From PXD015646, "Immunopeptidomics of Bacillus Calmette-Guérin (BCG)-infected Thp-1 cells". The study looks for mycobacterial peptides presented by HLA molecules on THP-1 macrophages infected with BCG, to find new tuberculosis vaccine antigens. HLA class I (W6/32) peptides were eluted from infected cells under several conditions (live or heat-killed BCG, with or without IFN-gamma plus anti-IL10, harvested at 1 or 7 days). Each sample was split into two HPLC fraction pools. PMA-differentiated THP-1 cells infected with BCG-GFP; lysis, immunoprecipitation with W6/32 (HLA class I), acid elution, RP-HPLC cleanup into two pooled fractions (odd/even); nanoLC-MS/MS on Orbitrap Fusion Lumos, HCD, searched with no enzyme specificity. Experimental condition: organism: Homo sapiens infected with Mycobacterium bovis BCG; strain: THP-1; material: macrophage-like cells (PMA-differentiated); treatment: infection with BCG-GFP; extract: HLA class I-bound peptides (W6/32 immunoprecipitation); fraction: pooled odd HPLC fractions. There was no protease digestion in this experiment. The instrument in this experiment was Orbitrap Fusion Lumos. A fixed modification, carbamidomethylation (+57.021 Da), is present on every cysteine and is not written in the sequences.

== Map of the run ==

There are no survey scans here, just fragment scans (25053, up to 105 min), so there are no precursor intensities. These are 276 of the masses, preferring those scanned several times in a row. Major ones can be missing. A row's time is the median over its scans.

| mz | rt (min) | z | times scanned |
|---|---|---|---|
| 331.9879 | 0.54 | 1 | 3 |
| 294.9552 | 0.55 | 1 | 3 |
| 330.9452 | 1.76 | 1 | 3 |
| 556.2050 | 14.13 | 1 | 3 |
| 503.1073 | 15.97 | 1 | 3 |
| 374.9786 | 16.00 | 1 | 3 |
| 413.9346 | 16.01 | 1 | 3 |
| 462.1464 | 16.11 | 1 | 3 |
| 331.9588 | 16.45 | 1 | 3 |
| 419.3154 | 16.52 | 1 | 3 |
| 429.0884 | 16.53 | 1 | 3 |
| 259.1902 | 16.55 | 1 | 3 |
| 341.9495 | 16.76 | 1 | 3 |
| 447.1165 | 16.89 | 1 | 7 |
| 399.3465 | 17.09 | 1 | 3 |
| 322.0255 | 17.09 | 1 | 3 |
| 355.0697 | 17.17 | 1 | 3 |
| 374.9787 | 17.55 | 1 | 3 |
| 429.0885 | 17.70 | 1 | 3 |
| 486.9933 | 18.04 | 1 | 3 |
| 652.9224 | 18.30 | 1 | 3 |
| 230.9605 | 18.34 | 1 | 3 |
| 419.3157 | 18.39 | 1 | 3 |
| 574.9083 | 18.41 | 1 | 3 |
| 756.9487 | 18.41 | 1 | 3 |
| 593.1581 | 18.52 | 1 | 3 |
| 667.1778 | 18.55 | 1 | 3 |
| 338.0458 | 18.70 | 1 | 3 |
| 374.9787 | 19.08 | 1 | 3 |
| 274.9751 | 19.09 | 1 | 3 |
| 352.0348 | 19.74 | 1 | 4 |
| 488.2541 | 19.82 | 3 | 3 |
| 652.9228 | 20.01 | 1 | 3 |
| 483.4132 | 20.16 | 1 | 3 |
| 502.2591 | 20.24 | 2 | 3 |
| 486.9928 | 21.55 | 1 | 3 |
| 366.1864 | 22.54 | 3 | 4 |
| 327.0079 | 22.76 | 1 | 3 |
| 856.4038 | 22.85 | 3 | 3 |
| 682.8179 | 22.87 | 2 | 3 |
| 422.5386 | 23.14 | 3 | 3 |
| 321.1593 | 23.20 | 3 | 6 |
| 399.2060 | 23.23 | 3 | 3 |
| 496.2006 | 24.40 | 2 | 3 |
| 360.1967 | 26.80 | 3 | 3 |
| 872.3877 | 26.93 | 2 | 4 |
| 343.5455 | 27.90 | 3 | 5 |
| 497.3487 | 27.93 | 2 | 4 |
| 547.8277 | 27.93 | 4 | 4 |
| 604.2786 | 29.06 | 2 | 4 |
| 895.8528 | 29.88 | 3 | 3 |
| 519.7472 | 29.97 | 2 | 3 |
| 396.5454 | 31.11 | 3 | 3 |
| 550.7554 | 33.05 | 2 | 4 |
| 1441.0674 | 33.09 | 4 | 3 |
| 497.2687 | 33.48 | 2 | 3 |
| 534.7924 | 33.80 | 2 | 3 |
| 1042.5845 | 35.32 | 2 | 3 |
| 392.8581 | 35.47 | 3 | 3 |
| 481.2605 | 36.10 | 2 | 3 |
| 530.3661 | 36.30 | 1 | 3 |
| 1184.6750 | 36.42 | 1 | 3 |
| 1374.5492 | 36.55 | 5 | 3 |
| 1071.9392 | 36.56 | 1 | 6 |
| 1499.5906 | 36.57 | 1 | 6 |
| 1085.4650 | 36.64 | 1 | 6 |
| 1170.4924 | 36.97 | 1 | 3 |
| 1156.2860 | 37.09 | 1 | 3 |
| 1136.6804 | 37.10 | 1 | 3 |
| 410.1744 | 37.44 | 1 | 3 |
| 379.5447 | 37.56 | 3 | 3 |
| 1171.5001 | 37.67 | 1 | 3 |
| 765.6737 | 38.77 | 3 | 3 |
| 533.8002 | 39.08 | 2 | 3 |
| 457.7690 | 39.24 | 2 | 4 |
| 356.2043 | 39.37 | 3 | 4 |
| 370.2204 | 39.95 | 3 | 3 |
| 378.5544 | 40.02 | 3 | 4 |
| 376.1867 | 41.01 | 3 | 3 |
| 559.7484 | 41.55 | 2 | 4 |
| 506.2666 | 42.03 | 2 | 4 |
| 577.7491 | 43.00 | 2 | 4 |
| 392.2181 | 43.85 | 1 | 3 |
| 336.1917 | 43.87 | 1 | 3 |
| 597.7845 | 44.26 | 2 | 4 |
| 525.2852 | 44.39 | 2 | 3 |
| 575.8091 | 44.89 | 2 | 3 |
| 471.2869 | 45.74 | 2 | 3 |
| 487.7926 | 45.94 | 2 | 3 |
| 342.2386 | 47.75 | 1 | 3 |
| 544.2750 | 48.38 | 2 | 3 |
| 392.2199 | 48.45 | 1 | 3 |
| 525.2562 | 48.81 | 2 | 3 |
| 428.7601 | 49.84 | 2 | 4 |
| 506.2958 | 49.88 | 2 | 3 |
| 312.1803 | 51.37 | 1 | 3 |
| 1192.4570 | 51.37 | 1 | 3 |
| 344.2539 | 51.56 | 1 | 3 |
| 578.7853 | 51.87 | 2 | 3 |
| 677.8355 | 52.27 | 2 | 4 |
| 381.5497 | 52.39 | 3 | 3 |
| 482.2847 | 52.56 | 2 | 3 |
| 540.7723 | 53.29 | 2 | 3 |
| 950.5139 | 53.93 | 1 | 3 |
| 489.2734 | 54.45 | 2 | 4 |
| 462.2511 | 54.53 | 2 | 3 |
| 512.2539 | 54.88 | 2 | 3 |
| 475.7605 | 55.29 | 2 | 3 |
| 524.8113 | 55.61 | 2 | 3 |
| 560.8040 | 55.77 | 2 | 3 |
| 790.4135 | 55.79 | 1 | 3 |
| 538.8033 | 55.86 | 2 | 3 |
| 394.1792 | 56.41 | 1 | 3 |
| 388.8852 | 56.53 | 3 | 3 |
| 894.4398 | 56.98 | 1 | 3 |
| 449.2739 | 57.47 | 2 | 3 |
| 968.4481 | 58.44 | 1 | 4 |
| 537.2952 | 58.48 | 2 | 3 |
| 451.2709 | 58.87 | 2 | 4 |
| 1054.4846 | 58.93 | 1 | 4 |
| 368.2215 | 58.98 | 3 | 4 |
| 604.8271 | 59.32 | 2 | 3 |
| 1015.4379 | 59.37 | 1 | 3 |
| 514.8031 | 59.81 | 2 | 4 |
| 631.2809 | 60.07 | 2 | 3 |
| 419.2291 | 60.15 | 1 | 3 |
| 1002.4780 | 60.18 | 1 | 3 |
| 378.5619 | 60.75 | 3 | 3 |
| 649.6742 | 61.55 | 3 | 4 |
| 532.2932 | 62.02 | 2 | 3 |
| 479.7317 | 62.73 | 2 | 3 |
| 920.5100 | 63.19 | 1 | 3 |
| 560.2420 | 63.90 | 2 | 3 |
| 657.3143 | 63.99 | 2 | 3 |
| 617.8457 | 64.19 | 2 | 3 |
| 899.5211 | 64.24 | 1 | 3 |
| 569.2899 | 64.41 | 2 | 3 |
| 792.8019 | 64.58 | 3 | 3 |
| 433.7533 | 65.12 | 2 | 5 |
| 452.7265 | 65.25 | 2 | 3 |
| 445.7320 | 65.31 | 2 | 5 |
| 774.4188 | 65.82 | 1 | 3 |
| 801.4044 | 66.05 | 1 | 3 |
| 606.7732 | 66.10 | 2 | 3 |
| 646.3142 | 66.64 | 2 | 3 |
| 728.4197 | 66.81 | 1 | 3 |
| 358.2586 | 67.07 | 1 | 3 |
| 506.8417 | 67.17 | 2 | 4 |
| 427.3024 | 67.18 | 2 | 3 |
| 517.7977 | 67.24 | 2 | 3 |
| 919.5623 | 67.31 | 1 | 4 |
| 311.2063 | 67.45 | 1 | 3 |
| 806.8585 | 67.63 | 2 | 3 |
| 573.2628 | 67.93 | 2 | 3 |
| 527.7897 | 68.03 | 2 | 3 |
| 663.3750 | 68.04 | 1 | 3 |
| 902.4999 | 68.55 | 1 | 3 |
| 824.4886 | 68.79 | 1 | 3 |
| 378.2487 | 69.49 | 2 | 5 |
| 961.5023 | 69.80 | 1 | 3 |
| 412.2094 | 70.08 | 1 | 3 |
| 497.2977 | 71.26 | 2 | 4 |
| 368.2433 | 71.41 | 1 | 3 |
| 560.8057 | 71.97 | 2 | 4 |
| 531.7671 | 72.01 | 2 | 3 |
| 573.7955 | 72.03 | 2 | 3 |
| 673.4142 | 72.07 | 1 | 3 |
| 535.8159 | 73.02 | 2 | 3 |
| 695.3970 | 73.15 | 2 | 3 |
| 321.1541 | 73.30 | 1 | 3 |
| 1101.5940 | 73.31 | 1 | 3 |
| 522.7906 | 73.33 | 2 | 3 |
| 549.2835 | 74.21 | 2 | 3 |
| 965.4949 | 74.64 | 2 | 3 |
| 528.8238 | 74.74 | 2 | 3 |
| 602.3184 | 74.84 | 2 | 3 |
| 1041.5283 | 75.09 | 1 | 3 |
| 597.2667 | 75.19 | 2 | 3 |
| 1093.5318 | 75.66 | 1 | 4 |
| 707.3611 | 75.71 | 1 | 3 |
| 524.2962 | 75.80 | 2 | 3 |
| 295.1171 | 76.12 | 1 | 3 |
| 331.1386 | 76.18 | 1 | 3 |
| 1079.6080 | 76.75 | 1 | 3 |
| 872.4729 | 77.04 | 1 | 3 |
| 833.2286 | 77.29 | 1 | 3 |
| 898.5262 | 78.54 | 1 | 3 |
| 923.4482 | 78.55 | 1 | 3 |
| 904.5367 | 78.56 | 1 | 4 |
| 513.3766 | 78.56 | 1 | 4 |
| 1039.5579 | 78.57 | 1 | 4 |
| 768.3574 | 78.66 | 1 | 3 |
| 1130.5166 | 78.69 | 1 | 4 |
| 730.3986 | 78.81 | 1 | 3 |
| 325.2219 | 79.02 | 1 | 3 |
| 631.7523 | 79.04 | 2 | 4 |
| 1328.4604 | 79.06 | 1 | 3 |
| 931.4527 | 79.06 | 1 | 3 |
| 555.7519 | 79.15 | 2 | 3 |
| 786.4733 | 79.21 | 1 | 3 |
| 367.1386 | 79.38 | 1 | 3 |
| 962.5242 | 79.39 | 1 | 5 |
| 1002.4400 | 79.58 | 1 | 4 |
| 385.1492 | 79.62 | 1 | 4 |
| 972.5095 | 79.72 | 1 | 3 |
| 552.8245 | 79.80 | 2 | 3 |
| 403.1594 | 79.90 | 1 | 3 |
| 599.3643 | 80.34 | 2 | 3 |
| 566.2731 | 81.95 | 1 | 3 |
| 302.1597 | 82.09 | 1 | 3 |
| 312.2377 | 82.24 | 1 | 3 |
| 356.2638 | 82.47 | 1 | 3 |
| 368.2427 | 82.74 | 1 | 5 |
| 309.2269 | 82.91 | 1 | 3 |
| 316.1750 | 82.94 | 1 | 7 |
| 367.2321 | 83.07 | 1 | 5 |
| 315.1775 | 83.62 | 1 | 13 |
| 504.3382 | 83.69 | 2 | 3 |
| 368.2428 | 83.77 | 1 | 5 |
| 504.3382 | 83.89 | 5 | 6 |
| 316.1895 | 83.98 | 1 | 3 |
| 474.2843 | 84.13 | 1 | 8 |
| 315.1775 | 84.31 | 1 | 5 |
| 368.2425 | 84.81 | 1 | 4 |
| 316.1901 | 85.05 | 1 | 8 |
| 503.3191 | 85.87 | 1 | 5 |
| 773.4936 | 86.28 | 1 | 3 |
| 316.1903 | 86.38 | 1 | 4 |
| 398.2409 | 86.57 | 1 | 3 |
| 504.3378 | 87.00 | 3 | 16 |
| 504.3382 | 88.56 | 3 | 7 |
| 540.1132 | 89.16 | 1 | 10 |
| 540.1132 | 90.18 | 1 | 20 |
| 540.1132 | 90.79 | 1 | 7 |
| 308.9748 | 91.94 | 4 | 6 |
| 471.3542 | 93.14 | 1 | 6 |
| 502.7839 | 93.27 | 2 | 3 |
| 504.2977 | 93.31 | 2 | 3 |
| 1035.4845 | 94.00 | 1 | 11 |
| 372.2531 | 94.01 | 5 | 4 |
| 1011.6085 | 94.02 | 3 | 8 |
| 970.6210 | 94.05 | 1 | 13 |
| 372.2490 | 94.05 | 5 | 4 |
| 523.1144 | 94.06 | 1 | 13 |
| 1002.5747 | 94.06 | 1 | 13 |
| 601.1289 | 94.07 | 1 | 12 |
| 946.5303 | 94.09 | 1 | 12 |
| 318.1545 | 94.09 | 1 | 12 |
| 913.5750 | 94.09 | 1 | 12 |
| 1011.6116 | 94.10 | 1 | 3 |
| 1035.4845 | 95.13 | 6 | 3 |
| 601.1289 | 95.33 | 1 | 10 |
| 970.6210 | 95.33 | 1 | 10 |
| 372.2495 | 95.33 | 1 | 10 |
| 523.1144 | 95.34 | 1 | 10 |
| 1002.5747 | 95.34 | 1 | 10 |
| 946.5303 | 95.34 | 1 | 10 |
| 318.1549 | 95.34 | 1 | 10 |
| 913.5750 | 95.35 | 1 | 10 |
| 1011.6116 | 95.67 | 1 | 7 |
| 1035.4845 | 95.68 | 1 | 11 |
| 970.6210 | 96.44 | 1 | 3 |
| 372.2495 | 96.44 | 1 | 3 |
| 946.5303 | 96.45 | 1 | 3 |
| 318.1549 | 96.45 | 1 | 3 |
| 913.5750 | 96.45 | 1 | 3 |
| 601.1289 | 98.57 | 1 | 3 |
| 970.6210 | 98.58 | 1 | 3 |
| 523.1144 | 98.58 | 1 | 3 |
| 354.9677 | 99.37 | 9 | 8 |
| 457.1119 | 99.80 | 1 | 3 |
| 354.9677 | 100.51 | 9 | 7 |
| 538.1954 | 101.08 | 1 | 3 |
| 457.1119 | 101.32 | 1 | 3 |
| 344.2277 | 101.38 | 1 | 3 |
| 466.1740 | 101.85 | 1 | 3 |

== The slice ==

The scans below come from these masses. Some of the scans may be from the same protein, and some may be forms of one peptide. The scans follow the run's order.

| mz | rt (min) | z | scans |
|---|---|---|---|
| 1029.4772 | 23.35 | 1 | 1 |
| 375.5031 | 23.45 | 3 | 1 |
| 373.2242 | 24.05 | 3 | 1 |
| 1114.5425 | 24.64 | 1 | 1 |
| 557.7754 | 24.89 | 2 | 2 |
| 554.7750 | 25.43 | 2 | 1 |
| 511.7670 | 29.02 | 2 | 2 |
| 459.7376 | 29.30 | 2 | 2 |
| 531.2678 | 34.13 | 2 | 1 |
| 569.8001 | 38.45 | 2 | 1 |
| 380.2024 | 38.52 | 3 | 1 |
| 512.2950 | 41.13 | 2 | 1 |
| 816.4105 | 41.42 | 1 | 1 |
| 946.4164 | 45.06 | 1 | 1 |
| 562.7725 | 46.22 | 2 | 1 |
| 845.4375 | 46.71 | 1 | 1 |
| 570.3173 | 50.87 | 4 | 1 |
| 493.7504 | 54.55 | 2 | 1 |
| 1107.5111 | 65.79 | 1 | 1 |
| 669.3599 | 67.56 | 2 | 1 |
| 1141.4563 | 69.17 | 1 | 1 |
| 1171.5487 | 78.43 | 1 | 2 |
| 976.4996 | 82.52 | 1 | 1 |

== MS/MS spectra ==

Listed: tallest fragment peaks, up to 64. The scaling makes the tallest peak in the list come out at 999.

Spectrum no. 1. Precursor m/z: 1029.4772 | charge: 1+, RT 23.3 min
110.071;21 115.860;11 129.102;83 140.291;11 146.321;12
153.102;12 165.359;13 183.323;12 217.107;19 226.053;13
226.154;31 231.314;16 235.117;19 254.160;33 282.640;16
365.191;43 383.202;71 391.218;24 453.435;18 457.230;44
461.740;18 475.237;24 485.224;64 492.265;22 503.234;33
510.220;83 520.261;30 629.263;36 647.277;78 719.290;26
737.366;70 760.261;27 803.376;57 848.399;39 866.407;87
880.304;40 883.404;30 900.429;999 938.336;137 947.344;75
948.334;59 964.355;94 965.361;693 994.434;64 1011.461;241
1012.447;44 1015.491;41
First choice: EPRHPGSSY (high)
Source protein: E1A-binding protein p400 (EP400, Q96L91, Homo sapiens)
Ion assignments:
immonium H 110.071
int. HP 235.117
int. PR 254.160
b3 383.202
int. PRH 391.218
a4 492.265
b4-NH3 503.234
y5 510.220
b4 520.261
y6-H2O 629.263
y6 647.277
y7 803.376
b8 848.399
y8-NH3 883.404
y8 900.429
p-H2O 1011.461
p-NH3 1012.447

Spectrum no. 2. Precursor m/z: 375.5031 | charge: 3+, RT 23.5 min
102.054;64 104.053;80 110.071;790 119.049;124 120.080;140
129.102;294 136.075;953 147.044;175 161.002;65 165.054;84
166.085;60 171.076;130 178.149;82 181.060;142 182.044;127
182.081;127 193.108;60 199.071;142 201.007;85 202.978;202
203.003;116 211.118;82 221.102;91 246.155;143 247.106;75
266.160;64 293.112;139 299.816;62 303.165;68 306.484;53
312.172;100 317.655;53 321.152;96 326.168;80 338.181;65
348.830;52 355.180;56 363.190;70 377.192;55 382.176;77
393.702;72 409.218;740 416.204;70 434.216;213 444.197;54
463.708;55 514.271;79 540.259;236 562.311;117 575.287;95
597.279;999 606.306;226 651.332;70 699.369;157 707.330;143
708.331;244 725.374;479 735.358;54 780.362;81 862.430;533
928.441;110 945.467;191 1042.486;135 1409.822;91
First choice: DM[Oxidation]HKGMARY (high)
Source protein: Zinc finger and BTB domain-containing protein 1 (ZBTB1, Q9Y2K1, Homo sapiens)
Ion assignments:
immonium M 104.053
immonium H 110.071
immonium Y 136.075
y1 182.081
b2-CH4SO 199.071
int. HK 266.160
y2-NH3 321.152
y2 338.181
y6 2+ 363.190
y3 409.218
int. GMAR 416.204
y4 540.259
y5 597.279
y6 725.374
y7 862.430
y8-CH4SO 945.467

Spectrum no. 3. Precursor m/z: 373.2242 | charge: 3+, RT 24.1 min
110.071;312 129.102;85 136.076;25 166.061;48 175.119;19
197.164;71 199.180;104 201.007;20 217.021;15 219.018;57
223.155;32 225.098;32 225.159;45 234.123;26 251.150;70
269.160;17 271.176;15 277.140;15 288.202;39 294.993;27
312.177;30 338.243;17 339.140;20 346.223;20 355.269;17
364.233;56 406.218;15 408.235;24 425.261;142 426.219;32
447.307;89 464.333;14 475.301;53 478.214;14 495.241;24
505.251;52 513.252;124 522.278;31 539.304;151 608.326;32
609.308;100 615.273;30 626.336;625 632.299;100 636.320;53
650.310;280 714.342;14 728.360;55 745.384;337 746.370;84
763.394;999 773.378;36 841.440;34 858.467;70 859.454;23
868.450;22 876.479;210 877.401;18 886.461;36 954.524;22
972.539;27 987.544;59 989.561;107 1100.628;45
First choice: KLIHSNHRL (high)
Source protein: Mitochondrial import inner membrane translocase subunit Tim10 B (TIMM10B, Q9Y5J6, Homo sapiens)
Ion assignments:
immonium H 110.071
int. IH-CO 223.155
int. HS 225.098
b2-NH3 225.159
int. IH 251.150
y2-NH3 271.176
y2 288.202
b3-NH3 338.243
int. HSN 339.140
b3 355.269
int. LIH 364.233
y3-NH3 408.235
y3 425.261
b4-NH3 475.301
int. SNHR 495.241
y4-NH3 522.278
y4 539.304
y5-H2O 608.326
y5-NH3 609.308
y5 626.336
y6-H2O 745.384
y6-NH3 746.370
y6 763.394
y7-H2O 858.467
y7-NH3 859.454
y7 876.479
y8-NH3 972.539
y8 989.561

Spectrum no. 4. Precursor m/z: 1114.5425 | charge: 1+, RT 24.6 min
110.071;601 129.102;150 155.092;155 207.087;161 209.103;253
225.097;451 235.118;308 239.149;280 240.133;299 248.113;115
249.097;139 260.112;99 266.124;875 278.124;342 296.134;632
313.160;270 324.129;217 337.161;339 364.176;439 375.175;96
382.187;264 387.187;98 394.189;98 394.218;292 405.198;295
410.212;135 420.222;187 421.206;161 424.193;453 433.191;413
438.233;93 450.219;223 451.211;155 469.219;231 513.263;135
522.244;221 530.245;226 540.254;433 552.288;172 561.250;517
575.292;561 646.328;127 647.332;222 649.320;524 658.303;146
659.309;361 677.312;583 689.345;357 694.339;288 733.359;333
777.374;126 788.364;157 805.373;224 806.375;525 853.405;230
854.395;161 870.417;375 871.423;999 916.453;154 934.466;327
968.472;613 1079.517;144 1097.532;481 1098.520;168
First choice: FPHSAHQKY (high)
Source protein: Large ribosomal subunit protein eL14 (RPL14, P50914, Homo sapiens)
Ion assignments:
immonium H 110.071
int. HSA-H2O 278.124
int. HSA 296.134
int. AHQ 337.161
b3 382.187
int. HQK 394.218
y3-H2O 420.222
int. SAHQ 424.193
int. HSAH 433.191
y3 438.233
b4-H2O 451.211
b4 469.219
b5-H2O 522.244
int. PHSAH 530.245
b5 540.254
y4 575.292
y5 646.328
a6 649.320
int. PHSAHQ 658.303
b6-H2O 659.309
b6 677.312
y6 733.359
a7 777.374
b7 805.373
y7 870.417

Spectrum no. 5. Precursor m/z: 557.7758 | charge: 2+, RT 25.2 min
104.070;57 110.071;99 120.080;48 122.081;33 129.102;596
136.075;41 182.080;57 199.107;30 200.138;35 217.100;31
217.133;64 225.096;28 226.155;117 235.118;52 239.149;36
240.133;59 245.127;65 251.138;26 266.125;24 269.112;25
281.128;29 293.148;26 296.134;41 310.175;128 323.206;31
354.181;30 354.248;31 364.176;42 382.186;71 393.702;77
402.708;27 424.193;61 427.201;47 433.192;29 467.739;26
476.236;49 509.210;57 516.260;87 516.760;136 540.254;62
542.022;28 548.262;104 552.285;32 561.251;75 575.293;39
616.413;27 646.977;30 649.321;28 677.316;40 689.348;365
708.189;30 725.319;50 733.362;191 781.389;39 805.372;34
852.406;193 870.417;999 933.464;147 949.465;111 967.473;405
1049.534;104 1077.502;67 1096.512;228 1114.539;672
The same neutral mass as scan 4, in a different charge state. The peaks in common include scan 4's b3, b5, b6, b7, y4, y6 and y7.
First choice: FPHSAHQKY (high)
Source protein: Large ribosomal subunit protein eL14 (RPL14, P50914, Homo sapiens)
Ion assignments:
immonium H 110.071
immonium F 120.080
immonium Y 136.075
y1 182.080
a2 217.133
int. HS 225.096
int. PH 235.118
b2 245.127
int. HQ 266.125
y2-NH3 293.148
int. HSA 296.134
y2 310.175
b3-H2O 364.176
b3 382.186
int. SAHQ 424.193
y7-NH3 2+ 427.201
int. HSAH 433.192
b5 540.254
y4 575.293
a6 649.321
b6 677.316
y6 733.362
b7 805.372
y7-H2O 852.406
y7 870.417
b8 933.464
y8-H2O 949.465
y8 967.473
p 1114.539

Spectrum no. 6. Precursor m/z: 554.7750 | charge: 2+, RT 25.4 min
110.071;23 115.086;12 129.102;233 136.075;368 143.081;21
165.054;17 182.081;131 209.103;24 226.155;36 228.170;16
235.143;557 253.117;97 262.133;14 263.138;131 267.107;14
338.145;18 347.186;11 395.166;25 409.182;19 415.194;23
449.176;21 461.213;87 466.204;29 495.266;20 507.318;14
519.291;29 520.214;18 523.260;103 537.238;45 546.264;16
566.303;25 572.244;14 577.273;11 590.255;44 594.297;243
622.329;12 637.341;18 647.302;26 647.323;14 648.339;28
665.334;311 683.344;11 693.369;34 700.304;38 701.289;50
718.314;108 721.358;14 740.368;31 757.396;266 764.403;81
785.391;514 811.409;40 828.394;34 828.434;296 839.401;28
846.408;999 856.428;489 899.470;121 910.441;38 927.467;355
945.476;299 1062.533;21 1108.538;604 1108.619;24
First choice: YVKQEHAAY (high)
Source protein: Type II inositol 1,4,5-trisphosphate 5-phosphatase (INPP5B, P32019, Homo sapiens)
Ion assignments:
immonium H 110.071
int. AA-CO 115.086
immonium Y 136.075
int. AA 143.081
y1 182.081
int. HA 209.103
int. VK 228.170
a2 235.143
y2 253.117
b2 263.138
int. EH 267.107
int. EHA 338.145
int. QEH 395.166
int. EHAA 409.182
y7-NH3 2+ 415.194
y4 461.213
int. QEHA 466.204
b4 519.291
int. KQEH 523.260
p-NH3 2+ 546.264
y5-H2O 572.244
y5 590.255
b5 648.339
y6-H2O 700.304
y6-NH3 701.289
y6 718.314
a6 757.396
b6 785.391
y7-H2O 828.394
a7 828.434
b7-NH3 839.401
y7 846.408
b7 856.428
a8 899.470
b8-NH3 910.441
b8 927.467
y8 945.476
p 1108.538

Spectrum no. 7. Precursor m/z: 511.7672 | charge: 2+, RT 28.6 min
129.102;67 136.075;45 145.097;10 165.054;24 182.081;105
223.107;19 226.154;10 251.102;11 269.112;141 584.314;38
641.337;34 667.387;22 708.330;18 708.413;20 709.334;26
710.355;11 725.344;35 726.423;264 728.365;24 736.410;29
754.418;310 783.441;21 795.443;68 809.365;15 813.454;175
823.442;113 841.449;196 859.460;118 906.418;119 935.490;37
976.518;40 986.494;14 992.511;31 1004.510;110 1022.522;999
First choice: SPRKDGLSY (high)
Source protein: Protein LBH (LBH, Q53QV2, Homo sapiens)
Ion assignments:
immonium Y 136.075
y1 182.081
y2-H2O 251.102
y2 269.112
b5 584.314
b6 641.337
int. PRKDGL 667.387
a7 726.423
b7-H2O 736.410
b7 754.418
a8 813.454
b8-H2O 823.442
b8 841.449
y8 935.490
p 1022.522

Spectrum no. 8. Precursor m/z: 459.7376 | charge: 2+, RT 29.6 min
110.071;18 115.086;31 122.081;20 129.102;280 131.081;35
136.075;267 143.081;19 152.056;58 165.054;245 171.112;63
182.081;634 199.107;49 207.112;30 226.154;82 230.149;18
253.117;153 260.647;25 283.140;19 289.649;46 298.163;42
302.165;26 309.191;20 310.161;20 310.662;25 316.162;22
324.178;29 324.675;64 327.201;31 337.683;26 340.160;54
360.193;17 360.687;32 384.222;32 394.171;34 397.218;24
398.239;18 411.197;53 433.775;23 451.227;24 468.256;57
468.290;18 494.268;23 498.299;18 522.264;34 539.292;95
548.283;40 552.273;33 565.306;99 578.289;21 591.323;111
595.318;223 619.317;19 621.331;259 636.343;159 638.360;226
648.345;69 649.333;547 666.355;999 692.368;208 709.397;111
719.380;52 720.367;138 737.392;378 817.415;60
First choice: TPKGPNAAY (high)
Source protein: Melanoma-associated antigen D1 (MAGED1, Q9Y5V3, Homo sapiens)
Ion assignments:
int. AA-CO 115.086
immonium Y 136.075
int. AA 143.081
a2 171.112
y1 182.081
b2 199.107
int. PK 226.154
y2 253.117
int. PNA 283.140
b6-NH3 2+ 289.649
b6 2+ 298.163
b3-H2O 309.191
b7-H2O 2+ 324.675
b3 327.201
int. GPNA 340.160
b8-H2O 2+ 360.193
y7 2+ 360.687
b4 384.222
int. KGPN 397.218
p-NH3 2+ 451.227
int. PKGPN 494.268
int. PKGPNA 565.306
b6-NH3 578.289
b6 595.318
a7 638.360
b7-H2O 648.345
b7-NH3 649.333
b7 666.355
a8 709.397
b8-H2O 719.380
y7 720.367
b8 737.392
y8 817.415

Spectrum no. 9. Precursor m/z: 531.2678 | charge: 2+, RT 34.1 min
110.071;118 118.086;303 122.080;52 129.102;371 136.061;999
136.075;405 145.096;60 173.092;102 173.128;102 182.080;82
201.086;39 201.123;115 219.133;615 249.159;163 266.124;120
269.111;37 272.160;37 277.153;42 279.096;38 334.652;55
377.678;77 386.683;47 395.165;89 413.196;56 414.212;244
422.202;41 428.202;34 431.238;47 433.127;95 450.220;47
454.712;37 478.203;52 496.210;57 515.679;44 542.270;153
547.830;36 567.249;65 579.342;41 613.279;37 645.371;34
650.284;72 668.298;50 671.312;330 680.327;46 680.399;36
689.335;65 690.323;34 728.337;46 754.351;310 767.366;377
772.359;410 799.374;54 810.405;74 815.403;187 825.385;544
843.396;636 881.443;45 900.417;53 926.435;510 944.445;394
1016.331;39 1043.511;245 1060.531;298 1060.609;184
First choice: YIHQETATV (high)
Source protein: Exonuclease V (EXO5, Q9H790, Homo sapiens)
Ion assignments:
immonium H 110.071
y1 118.086
immonium Y 136.075
int. TA-CO 145.096
int. TA 173.092
y2-H2O 201.123
y2 219.133
a2 249.159
int. HQ 266.124
y3-H2O 272.160
b2 277.153
b6-H2O 2+ 377.678
b6 2+ 386.683
int. HQE 395.165
b7-H2O 2+ 413.196
b3 414.212
b7 2+ 422.202
int. HQET 496.210
b4 542.270
b5 671.312
b6-H2O 754.351
y7-H2O 767.366
b6 772.359
a7 815.403
b7-H2O 825.385
b7 843.396
b8-H2O 926.435
b8 944.445

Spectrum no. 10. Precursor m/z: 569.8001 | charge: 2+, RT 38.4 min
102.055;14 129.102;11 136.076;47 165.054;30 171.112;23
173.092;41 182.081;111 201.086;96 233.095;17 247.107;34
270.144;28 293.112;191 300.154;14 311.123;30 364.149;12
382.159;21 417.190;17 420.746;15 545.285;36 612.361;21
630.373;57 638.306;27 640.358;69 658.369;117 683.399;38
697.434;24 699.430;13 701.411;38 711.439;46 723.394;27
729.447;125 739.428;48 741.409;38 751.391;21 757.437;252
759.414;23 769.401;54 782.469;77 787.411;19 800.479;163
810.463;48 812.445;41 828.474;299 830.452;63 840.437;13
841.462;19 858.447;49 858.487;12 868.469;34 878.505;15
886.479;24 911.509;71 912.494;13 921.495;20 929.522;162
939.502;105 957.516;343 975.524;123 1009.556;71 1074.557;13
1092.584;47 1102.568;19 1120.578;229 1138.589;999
First choice: EMRKIVAEY (high)
Source protein: Transforming acidic coiled-coil-containing protein 1 (TACC1, O75410, Homo sapiens) (or a close relative)
Ion assignments:
a1 102.055
immonium Y 136.076
y1 182.081
a2 233.095
y2-H2O 293.112
int. VAE 300.154
y2 311.123
y3-H2O 364.149
y3 382.159
b3 417.190
b4 545.285
a5 630.373
b5-H2O 640.358
b5 658.369
a6 729.447
b6-H2O 739.428
b6 757.437
a7 800.479
b7-H2O 810.463
b7 828.474
y7 878.505
a8 929.522
b8-H2O 939.502
b8 957.516
y8 1009.556
p 1138.589

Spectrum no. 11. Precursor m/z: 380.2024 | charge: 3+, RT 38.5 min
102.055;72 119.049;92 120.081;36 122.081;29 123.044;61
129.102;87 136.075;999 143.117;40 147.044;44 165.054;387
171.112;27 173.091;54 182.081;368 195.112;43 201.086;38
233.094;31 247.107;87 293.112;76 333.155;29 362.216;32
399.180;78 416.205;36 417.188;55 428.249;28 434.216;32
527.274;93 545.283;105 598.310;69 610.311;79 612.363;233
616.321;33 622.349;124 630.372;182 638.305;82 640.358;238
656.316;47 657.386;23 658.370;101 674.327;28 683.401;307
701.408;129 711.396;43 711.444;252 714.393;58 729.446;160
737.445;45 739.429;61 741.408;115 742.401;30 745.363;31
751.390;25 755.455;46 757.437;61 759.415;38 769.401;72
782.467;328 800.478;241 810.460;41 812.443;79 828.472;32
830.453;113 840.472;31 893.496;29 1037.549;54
Same neutral mass as scan 10, in a different charge state and at about the same time. Recurring here: that scan's b3, b4, b5, b6, b7 and y1.
First choice: EMRKIVAEY (high)
Source protein: Transforming acidic coiled-coil-containing protein 1 (TACC1, O75410, Homo sapiens) (or a close relative)
Ion assignments:
a1 102.055
immonium Y 136.075
y1 182.081
a2 233.094
y2-H2O 293.112
b3-H2O 399.180
b3 417.188
b4-H2O 527.274
b4 545.283
a5 630.372
b5-H2O 640.358
b5 658.370
a6 729.446
b6-H2O 739.429
b6 757.437
a7 800.478
b7-H2O 810.460
b7 828.472

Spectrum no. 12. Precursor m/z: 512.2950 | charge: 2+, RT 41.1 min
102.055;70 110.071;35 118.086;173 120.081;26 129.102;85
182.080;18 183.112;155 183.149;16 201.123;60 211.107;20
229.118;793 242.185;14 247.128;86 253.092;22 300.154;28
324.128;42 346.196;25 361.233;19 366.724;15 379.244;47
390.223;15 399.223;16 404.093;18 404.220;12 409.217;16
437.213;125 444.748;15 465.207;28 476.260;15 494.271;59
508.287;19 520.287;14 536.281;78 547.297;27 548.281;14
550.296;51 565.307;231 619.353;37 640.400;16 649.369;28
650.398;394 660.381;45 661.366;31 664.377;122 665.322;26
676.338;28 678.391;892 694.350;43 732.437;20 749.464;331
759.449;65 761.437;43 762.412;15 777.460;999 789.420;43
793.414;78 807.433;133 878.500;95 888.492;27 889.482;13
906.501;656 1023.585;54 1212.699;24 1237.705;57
First choice: KLHDAIVEV (high)
Source protein: Dynamin-1-like protein (DNM1L, O00429, Homo sapiens)
Ion assignments:
immonium E 102.055
immonium H 110.071
y1 118.086
y2-H2O 229.118
b2 242.185
y2 247.128
int. HD 253.092
int. DAI 300.154
int. HDA 324.128
y3 346.196
b3-H2O 361.233
b3 379.244
int. DAIV 399.223
int. LHDA 437.213
b8-H2O 2+ 444.748
b4-H2O 476.260
b4 494.271
b5-H2O 547.297
b5-NH3 548.281
b5 565.307
a6 650.398
b6-H2O 660.381
b6-NH3 661.366
b6 678.391
a7 749.464
b7-H2O 759.449
b7 777.460
b8-H2O 888.492
b8-NH3 889.482
b8 906.501
p 1023.585

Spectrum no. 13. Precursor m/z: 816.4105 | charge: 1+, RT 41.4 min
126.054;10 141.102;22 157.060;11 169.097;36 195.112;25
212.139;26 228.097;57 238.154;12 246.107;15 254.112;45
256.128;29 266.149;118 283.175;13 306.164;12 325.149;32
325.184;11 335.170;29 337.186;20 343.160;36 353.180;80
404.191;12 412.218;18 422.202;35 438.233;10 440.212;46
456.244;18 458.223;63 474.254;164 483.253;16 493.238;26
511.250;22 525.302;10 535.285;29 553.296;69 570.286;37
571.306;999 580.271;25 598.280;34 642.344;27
First choice: SSAPPASSL (fairly high); else SSAPPASSI (very low)
Source protein: Hepatocyte growth factor-regulated tyrosine kinase substrate (HGS, O14964, Homo sapiens)
Ion assignments for the leading candidate:
int. AP-CO 141.102
int. AP 169.097
int. PP 195.112
b3 246.107
int. SAP 256.128
int. APP 266.149
y3 306.164
b4-H2O 325.149
int. APPA 337.186
b4 343.160
int. SAPP 353.180
a5 412.218
b5-H2O 422.202
b5 440.212
y5-H2O 456.244
y5 474.254
a6 483.253
b6-H2O 493.238
b6 511.250
y6-H2O 553.296
a7 570.286
y6 571.306
b7-H2O 580.271
b7 598.280
y7 642.344

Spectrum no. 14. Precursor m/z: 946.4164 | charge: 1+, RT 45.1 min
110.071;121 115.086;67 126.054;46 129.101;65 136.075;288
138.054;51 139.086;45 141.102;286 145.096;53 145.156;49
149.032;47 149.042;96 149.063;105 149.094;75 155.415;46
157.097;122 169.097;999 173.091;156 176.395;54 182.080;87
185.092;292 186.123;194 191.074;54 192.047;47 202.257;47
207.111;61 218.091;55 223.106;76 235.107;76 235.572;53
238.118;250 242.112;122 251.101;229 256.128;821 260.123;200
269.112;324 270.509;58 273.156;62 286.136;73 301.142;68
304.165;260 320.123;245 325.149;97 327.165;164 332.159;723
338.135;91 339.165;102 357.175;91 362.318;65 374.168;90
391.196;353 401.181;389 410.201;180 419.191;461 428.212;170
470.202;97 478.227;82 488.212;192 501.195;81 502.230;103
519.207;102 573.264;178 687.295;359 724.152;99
First choice: TASPAYSSY (high)
Source protein: Hepatocyte growth factor-regulated tyrosine kinase substrate (HGS, O14964, Homo sapiens)
Ion assignments:
immonium Y 136.075
a2 145.096
b2 173.091
y1 182.080
int. ASP-H2O 238.118
y2-H2O 251.101
int. ASP 256.128
b3 260.123
y2 269.112
int. ASPA 327.165
int. PAY 332.159
y3-H2O 338.135
b4-H2O 339.165
b4 357.175
b5-H2O 410.201
int. SPAY 419.191
b5 428.212
y4-H2O 501.195
y4 519.207
b6-H2O 573.264
y6 687.295

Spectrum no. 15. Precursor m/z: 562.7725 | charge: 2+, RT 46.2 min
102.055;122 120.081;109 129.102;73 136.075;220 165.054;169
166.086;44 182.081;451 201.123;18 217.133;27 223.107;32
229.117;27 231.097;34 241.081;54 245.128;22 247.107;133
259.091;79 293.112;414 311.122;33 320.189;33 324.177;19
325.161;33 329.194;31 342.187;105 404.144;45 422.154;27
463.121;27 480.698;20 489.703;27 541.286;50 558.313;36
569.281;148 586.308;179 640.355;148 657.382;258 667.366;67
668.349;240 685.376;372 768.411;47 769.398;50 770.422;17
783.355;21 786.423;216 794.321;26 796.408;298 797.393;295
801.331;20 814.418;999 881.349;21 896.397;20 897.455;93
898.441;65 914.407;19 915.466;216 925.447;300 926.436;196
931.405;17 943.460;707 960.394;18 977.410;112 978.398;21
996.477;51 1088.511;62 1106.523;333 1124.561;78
First choice: QGRPFVEEY (high)
Source protein: Rab-like protein 6 (RABL6, Q3YEC7, Homo sapiens)
Ion assignments:
immonium E 102.055
immonium F 120.081
immonium Y 136.075
y1 182.081
int. VE-CO 201.123
int. PF-CO 217.133
int. VE 229.117
int. EE-CO 231.097
int. EE-H2O 241.081
int. PF 245.128
int. EE 259.091
y2-H2O 293.112
y2 311.122
b3-H2O 324.177
b3-NH3 325.161
b3 342.187
y3-H2O 422.154
a5 558.313
b5-NH3 569.281
b5 586.308
a6 657.382
b6-H2O 667.366
b6-NH3 668.349
b6 685.376
y6 783.355
a7 786.423
b7-H2O 796.408
b7-NH3 797.393
b7 814.418
a8 915.466
b8-H2O 925.447
b8-NH3 926.436
b8 943.460
y8 996.477

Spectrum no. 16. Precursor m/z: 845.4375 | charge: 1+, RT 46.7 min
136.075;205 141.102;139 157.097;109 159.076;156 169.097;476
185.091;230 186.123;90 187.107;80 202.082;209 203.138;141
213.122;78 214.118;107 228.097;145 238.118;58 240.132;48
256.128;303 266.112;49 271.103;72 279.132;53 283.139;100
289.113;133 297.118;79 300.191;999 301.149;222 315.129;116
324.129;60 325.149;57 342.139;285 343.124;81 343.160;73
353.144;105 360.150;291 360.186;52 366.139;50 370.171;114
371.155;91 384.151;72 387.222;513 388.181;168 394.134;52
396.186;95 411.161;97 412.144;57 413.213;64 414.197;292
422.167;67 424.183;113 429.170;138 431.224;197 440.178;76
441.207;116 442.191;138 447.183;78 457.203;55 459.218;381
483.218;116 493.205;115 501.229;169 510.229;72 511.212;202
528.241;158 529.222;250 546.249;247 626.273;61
First choice: ASSNVSPAL (high)
Source protein: Nuclear factor of activated T-cells, cytoplasmic 1 (NFATC1, O95644, Homo sapiens)
Ion assignments:
b2 159.076
y2 203.138
int. SPA-H2O 238.118
int. SPA 256.128
int. SSN-H2O 271.103
int. SNV-H2O 283.139
int. SSN 289.113
y3 300.191
int. SNV 301.149
b4-H2O 342.139
b4-NH3 343.124
b4 360.150
y4 387.222
int. SSNV 388.181
a5 431.224
b5-H2O 441.207
b5-NH3 442.191
b5 459.218
b6-H2O 528.241
b6-NH3 529.222
b6 546.249
b7-NH3 626.273

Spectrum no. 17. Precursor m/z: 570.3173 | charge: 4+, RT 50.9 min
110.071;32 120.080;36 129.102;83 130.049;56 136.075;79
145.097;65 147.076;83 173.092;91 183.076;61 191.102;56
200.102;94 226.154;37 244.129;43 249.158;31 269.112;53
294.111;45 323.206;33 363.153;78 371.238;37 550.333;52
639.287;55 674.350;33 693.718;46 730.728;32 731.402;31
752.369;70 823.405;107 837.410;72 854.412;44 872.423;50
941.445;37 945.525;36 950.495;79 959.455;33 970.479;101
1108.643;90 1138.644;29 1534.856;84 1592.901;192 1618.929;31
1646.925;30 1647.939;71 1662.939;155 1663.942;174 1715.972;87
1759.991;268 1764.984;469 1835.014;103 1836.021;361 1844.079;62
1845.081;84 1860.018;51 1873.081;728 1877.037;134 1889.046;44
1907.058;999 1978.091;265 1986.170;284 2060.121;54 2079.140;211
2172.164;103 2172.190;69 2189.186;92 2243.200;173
First choice: AQTAAATAPRIKKFAIYRWD (high)
Source protein: Succinate dehydrogenase [ubiquinone] iron-sulfur subunit, mitochondrial (SDHB, P21912, Homo sapiens)
Ion assignments:
immonium F 120.080
immonium Y 136.075
int. TA-CO 145.097
int. TA 173.092
b2-NH3 183.076
b2 200.102
int. TAA 244.129
y4 639.287
y18 3+ 693.718
y5 752.369
y6 823.405
y16-NH3 2+ 945.525
y7 970.479
y12 1592.901
y13-NH3 1646.925
y13 1663.942
y14 1764.984
y15 1836.021
y16-H2O 1889.046
y16 1907.058
y17 1978.091
y18 2079.140
y19-H2O 2189.186

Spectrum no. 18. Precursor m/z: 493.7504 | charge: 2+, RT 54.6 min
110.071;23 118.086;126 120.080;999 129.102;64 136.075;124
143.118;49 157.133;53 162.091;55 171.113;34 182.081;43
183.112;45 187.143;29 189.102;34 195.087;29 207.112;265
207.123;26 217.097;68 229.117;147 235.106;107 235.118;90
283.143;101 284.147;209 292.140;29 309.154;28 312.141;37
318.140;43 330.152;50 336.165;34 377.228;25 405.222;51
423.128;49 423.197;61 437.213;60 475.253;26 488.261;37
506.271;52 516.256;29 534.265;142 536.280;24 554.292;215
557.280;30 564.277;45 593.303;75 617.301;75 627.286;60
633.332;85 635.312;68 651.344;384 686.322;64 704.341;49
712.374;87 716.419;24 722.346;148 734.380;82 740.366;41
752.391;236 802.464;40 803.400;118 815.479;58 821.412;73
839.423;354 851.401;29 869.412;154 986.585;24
First choice: FSTPHGLEV (high)
Source protein: Zinc finger protein Gfi-1 (GFI1, Q99684, Homo sapiens) (or a close relative)
Ion assignments:
immonium H 110.071
y1 118.086
immonium F 120.080
int. GL-CO 143.118
int. GL 171.113
int. HG 195.087
a2 207.112
int. PH-CO 207.123
b2-H2O 217.097
y2-H2O 229.117
b2 235.106
int. PH 235.118
int. PHG 292.140
int. TPH 336.165
int. PHGL 405.222
int. STPH 423.197
int. HGLE 437.213
int. PHGLE 534.265
y5-H2O 536.280
y5 554.292
b6 627.286
y6-H2O 633.332
y6 651.344
a7 712.374
y7-H2O 734.380
b7 740.366
y7 752.391
y8-H2O 821.412
y8 839.423
b8-H2O 851.401
b8 869.412

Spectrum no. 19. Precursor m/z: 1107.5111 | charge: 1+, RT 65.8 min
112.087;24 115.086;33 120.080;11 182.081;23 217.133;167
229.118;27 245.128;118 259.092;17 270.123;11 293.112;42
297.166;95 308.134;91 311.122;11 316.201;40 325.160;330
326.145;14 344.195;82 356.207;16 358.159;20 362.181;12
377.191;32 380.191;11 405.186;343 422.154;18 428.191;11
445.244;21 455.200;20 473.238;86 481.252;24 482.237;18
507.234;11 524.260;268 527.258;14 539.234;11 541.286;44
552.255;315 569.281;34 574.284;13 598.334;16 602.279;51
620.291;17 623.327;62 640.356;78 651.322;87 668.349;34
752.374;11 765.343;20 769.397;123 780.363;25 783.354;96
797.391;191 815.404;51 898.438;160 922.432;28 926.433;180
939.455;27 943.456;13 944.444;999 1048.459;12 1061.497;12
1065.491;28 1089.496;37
Relative to scan 15, the neutral mass is about 17.03 Da lighter. Recurring here: scan 15's y1, y2 and y6. Moved by the same mass: that scan's b3 to 325.160, b5 to 569.281, b6 to 668.349, b7 to 797.391, b8 to 926.433.
First choice: [Gln->pyro-Glu]-QGRPFVEEY (high)
Source protein: Rab-like protein 6 (RABL6, Q3YEC7, Homo sapiens)
Ion assignments:
immonium R-NH3 112.087
immonium F 120.080
y1 182.081
y2-H2O 293.112
a3 297.166
y2 311.122
b3 325.160
int. PFV 344.195
int. VEE 358.159
b4-NH3 405.186
y3-H2O 422.154
int. PFVE 473.238
y4 539.234
a5 541.286
b5-NH3 552.255
b5 569.281
int. PFVEE 602.279
a6 640.356
b6-NH3 651.322
b6 668.349
y6-H2O 765.343
a7 769.397
b7-NH3 780.363
y6 783.354
b7 797.391
a8 898.438
y7-NH3 922.432
b8 926.433
y7 939.455
p-H2O 1089.496

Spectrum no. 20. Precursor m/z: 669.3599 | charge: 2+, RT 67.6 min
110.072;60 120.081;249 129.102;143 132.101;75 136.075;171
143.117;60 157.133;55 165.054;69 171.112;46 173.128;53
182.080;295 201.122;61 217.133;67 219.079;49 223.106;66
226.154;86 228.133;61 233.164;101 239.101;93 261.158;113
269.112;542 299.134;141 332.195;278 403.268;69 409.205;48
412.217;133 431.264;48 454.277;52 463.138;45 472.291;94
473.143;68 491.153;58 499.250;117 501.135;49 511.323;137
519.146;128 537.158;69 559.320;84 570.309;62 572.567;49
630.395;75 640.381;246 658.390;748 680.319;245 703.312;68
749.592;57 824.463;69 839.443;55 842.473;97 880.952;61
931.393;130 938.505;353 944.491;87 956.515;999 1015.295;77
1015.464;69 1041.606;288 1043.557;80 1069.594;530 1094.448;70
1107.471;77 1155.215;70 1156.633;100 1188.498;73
First choice: FPKVSVPSNLSY (high)
Source protein: Kinectin (KTN1, Q86UP2, Homo sapiens)
Ion assignments:
immonium F 120.081
immonium Y 136.075
int. LS-CO 173.128
y1 182.080
int. LS 201.122
a2 217.133
int. PK 226.154
int. NL 228.133
y2 269.112
int. PSN 299.134
int. PSNL 412.217
b4-H2O 454.277
b4 472.291
int. PSNLS 499.250
int. PKVSV 511.323
b5 559.320
b11-NH3 2+ 570.309
a6 630.395
b6-H2O 640.381
b6 658.390
y6 680.319
b8-H2O 824.463
b8 842.473
b9-H2O 938.505
b9 956.515
a10 1041.606
b10 1069.594
b11 1156.633

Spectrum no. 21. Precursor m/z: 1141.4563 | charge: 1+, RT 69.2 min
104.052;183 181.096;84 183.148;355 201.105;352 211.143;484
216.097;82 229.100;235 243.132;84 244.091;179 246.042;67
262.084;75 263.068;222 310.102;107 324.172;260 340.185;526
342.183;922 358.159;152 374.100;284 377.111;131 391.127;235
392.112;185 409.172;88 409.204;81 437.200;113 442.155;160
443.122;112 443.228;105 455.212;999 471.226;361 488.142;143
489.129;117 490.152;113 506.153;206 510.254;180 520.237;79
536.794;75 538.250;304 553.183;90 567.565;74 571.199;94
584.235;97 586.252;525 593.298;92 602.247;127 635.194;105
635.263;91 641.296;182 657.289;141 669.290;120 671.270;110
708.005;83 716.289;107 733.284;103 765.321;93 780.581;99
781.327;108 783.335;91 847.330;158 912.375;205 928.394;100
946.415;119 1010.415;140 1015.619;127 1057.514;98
First choice: MPLEDM[Oxidation]NEF (high)
Source protein: Replication protein A 32 kDa subunit (RPA2, P15927, Homo sapiens)
Ion assignments:
immonium M 104.052
a2 201.105
b2 229.100
int. PLE 340.185
b3 342.183
int. LED 358.159
int. EDM[Oxidation]-H2O 374.100
int. DM[Oxidation]N 377.111
int. M[Oxidation]NE 391.127
int. EDM[Oxidation] 392.112
y3 409.172
a4 443.228
int. PLED 455.212
b4 471.226
int. EDM[Oxidation]N 506.153
b5 586.252
int. PLEDM[Oxidation] 602.247
b6-CH4SO 669.290
int. PLEDM[Oxidation]N 716.289
b6 733.284
b7-CH4SO 783.335
b7 847.330
b8-CH4SO 912.375
y8-CH4SO 946.415
y8 1010.415

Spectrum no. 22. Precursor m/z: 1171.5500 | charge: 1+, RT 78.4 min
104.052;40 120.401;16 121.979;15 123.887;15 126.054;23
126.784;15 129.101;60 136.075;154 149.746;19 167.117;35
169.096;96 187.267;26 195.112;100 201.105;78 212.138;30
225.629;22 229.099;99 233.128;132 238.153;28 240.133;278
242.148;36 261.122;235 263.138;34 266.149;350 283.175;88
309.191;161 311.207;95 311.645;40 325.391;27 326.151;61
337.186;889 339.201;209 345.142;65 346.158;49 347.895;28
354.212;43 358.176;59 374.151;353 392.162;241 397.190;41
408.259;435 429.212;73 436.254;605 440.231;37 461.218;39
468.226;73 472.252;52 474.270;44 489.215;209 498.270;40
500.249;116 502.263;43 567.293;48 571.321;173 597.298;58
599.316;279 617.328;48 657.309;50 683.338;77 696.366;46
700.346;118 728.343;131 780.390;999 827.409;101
First choice: MPYPPAAVYY (high)
Source protein: Microtubule organization protein AKNA (AKNA, Q7Z591, Homo sapiens)
Ion assignments:
immonium M 104.052
immonium Y 136.075
a2 201.105
b2 229.099
int. PAA 240.133
int. AAV 242.148
int. PPA 266.149
int. PPAA 337.186
int. PAAV 339.201
y2 345.142
int. PYP 358.176
b3 392.162
int. YPPA 429.212
int. PPAAV 436.254
a4 461.218
b4 489.215
int. PAAVY 502.263
int. PYPPAA 597.298
int. PPAAVY 599.316
b6 657.309
y6 683.338
a7 700.346
b7 728.343
y7 780.390
b8 827.409

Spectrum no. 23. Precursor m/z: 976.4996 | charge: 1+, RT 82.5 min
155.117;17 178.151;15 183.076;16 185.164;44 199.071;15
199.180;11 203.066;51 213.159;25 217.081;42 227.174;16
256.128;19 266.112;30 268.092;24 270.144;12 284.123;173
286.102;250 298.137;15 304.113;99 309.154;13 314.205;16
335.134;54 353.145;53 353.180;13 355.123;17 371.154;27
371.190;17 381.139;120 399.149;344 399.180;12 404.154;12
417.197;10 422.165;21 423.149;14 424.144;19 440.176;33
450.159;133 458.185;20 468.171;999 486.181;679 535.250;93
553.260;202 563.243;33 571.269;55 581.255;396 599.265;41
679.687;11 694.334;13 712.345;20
First choice: [Gln->pyro-Glu]-QATDSILVF (high)
Source protein: FK506-binding protein 15 (FKBP15, Q5T1M5, Homo sapiens)
Ion assignments:
b2 183.076
int. LV-CO 185.164
int. TD-H2O 199.071
int. IL-CO 199.180
int. DS 203.066
int. LV 213.159
int. TD 217.081
int. IL 227.174
a3 256.128
b3 284.123
int. TDS-H2O 286.102
int. TDS 304.113
int. SIL 314.205
a4 371.154
b4-H2O 381.139
b4 399.149
int. TDSI 417.197
a5 458.185
b5-H2O 468.171
b5 486.181
a6 571.269
b6-H2O 581.255
b6 599.265
b7-H2O 694.334
b7 712.345

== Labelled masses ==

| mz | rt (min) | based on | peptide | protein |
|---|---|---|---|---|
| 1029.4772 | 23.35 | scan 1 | EPRHPGSSY | EP400 |
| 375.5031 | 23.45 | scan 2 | DM[Oxidation]HKGMARY | ZBTB1 |
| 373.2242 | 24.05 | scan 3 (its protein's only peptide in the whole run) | KLIHSNHRL | TIMM10B (rests on one peptide) |
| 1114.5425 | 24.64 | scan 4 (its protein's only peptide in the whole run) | FPHSAHQKY | RPL14 (rests on one peptide) |
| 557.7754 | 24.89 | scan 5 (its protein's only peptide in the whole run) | FPHSAHQKY | RPL14 (rests on one peptide) |
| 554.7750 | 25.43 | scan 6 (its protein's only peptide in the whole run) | YVKQEHAAY | INPP5B (rests on one peptide) |
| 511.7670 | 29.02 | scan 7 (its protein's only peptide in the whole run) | SPRKDGLSY | LBH (rests on one peptide) |
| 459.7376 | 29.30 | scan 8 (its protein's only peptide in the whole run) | TPKGPNAAY | MAGED1 (rests on one peptide) |
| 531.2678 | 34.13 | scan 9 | YIHQETATV | EXO5 |
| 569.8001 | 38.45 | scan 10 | EMRKIVAEY | TACC1 (or a close relative) |
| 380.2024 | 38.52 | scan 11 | EMRKIVAEY | TACC1 (or a close relative) |
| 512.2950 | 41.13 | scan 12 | KLHDAIVEV | DNM1L |
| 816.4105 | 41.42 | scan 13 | SSAPPASSL | HGS |
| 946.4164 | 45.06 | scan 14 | TASPAYSSY | HGS |
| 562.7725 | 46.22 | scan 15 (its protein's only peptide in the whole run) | QGRPFVEEY | RABL6 (rests on one peptide) |
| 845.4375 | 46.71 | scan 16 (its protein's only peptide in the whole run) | ASSNVSPAL | NFATC1 (rests on one peptide) |
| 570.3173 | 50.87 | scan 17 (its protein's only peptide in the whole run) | AQTAAATAPRIKKFAIYRWD | SDHB (rests on one peptide) |
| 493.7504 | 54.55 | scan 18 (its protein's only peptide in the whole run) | FSTPHGLEV | GFI1 (or a close relative) (rests on one peptide) |
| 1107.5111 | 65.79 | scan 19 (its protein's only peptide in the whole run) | [Gln->pyro-Glu]-QGRPFVEEY | RABL6 (rests on one peptide) |
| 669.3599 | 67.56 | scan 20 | FPKVSVPSNLSY | KTN1 |
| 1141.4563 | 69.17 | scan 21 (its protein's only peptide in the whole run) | MPLEDM[Oxidation]NEF | RPA2 (rests on one peptide) |
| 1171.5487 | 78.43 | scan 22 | MPYPPAAVYY | AKNA |
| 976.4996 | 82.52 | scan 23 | [Gln->pyro-Glu]-QATDSILVF | FKBP15 |

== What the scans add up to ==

- Scans 13 and 14: 2 peptides of Hepatocyte growth factor-regulated tyrosine kinase substrate (HGS, O14964, Homo sapiens). These scans cover residues 299-307 and 655-663 of its 777 residues.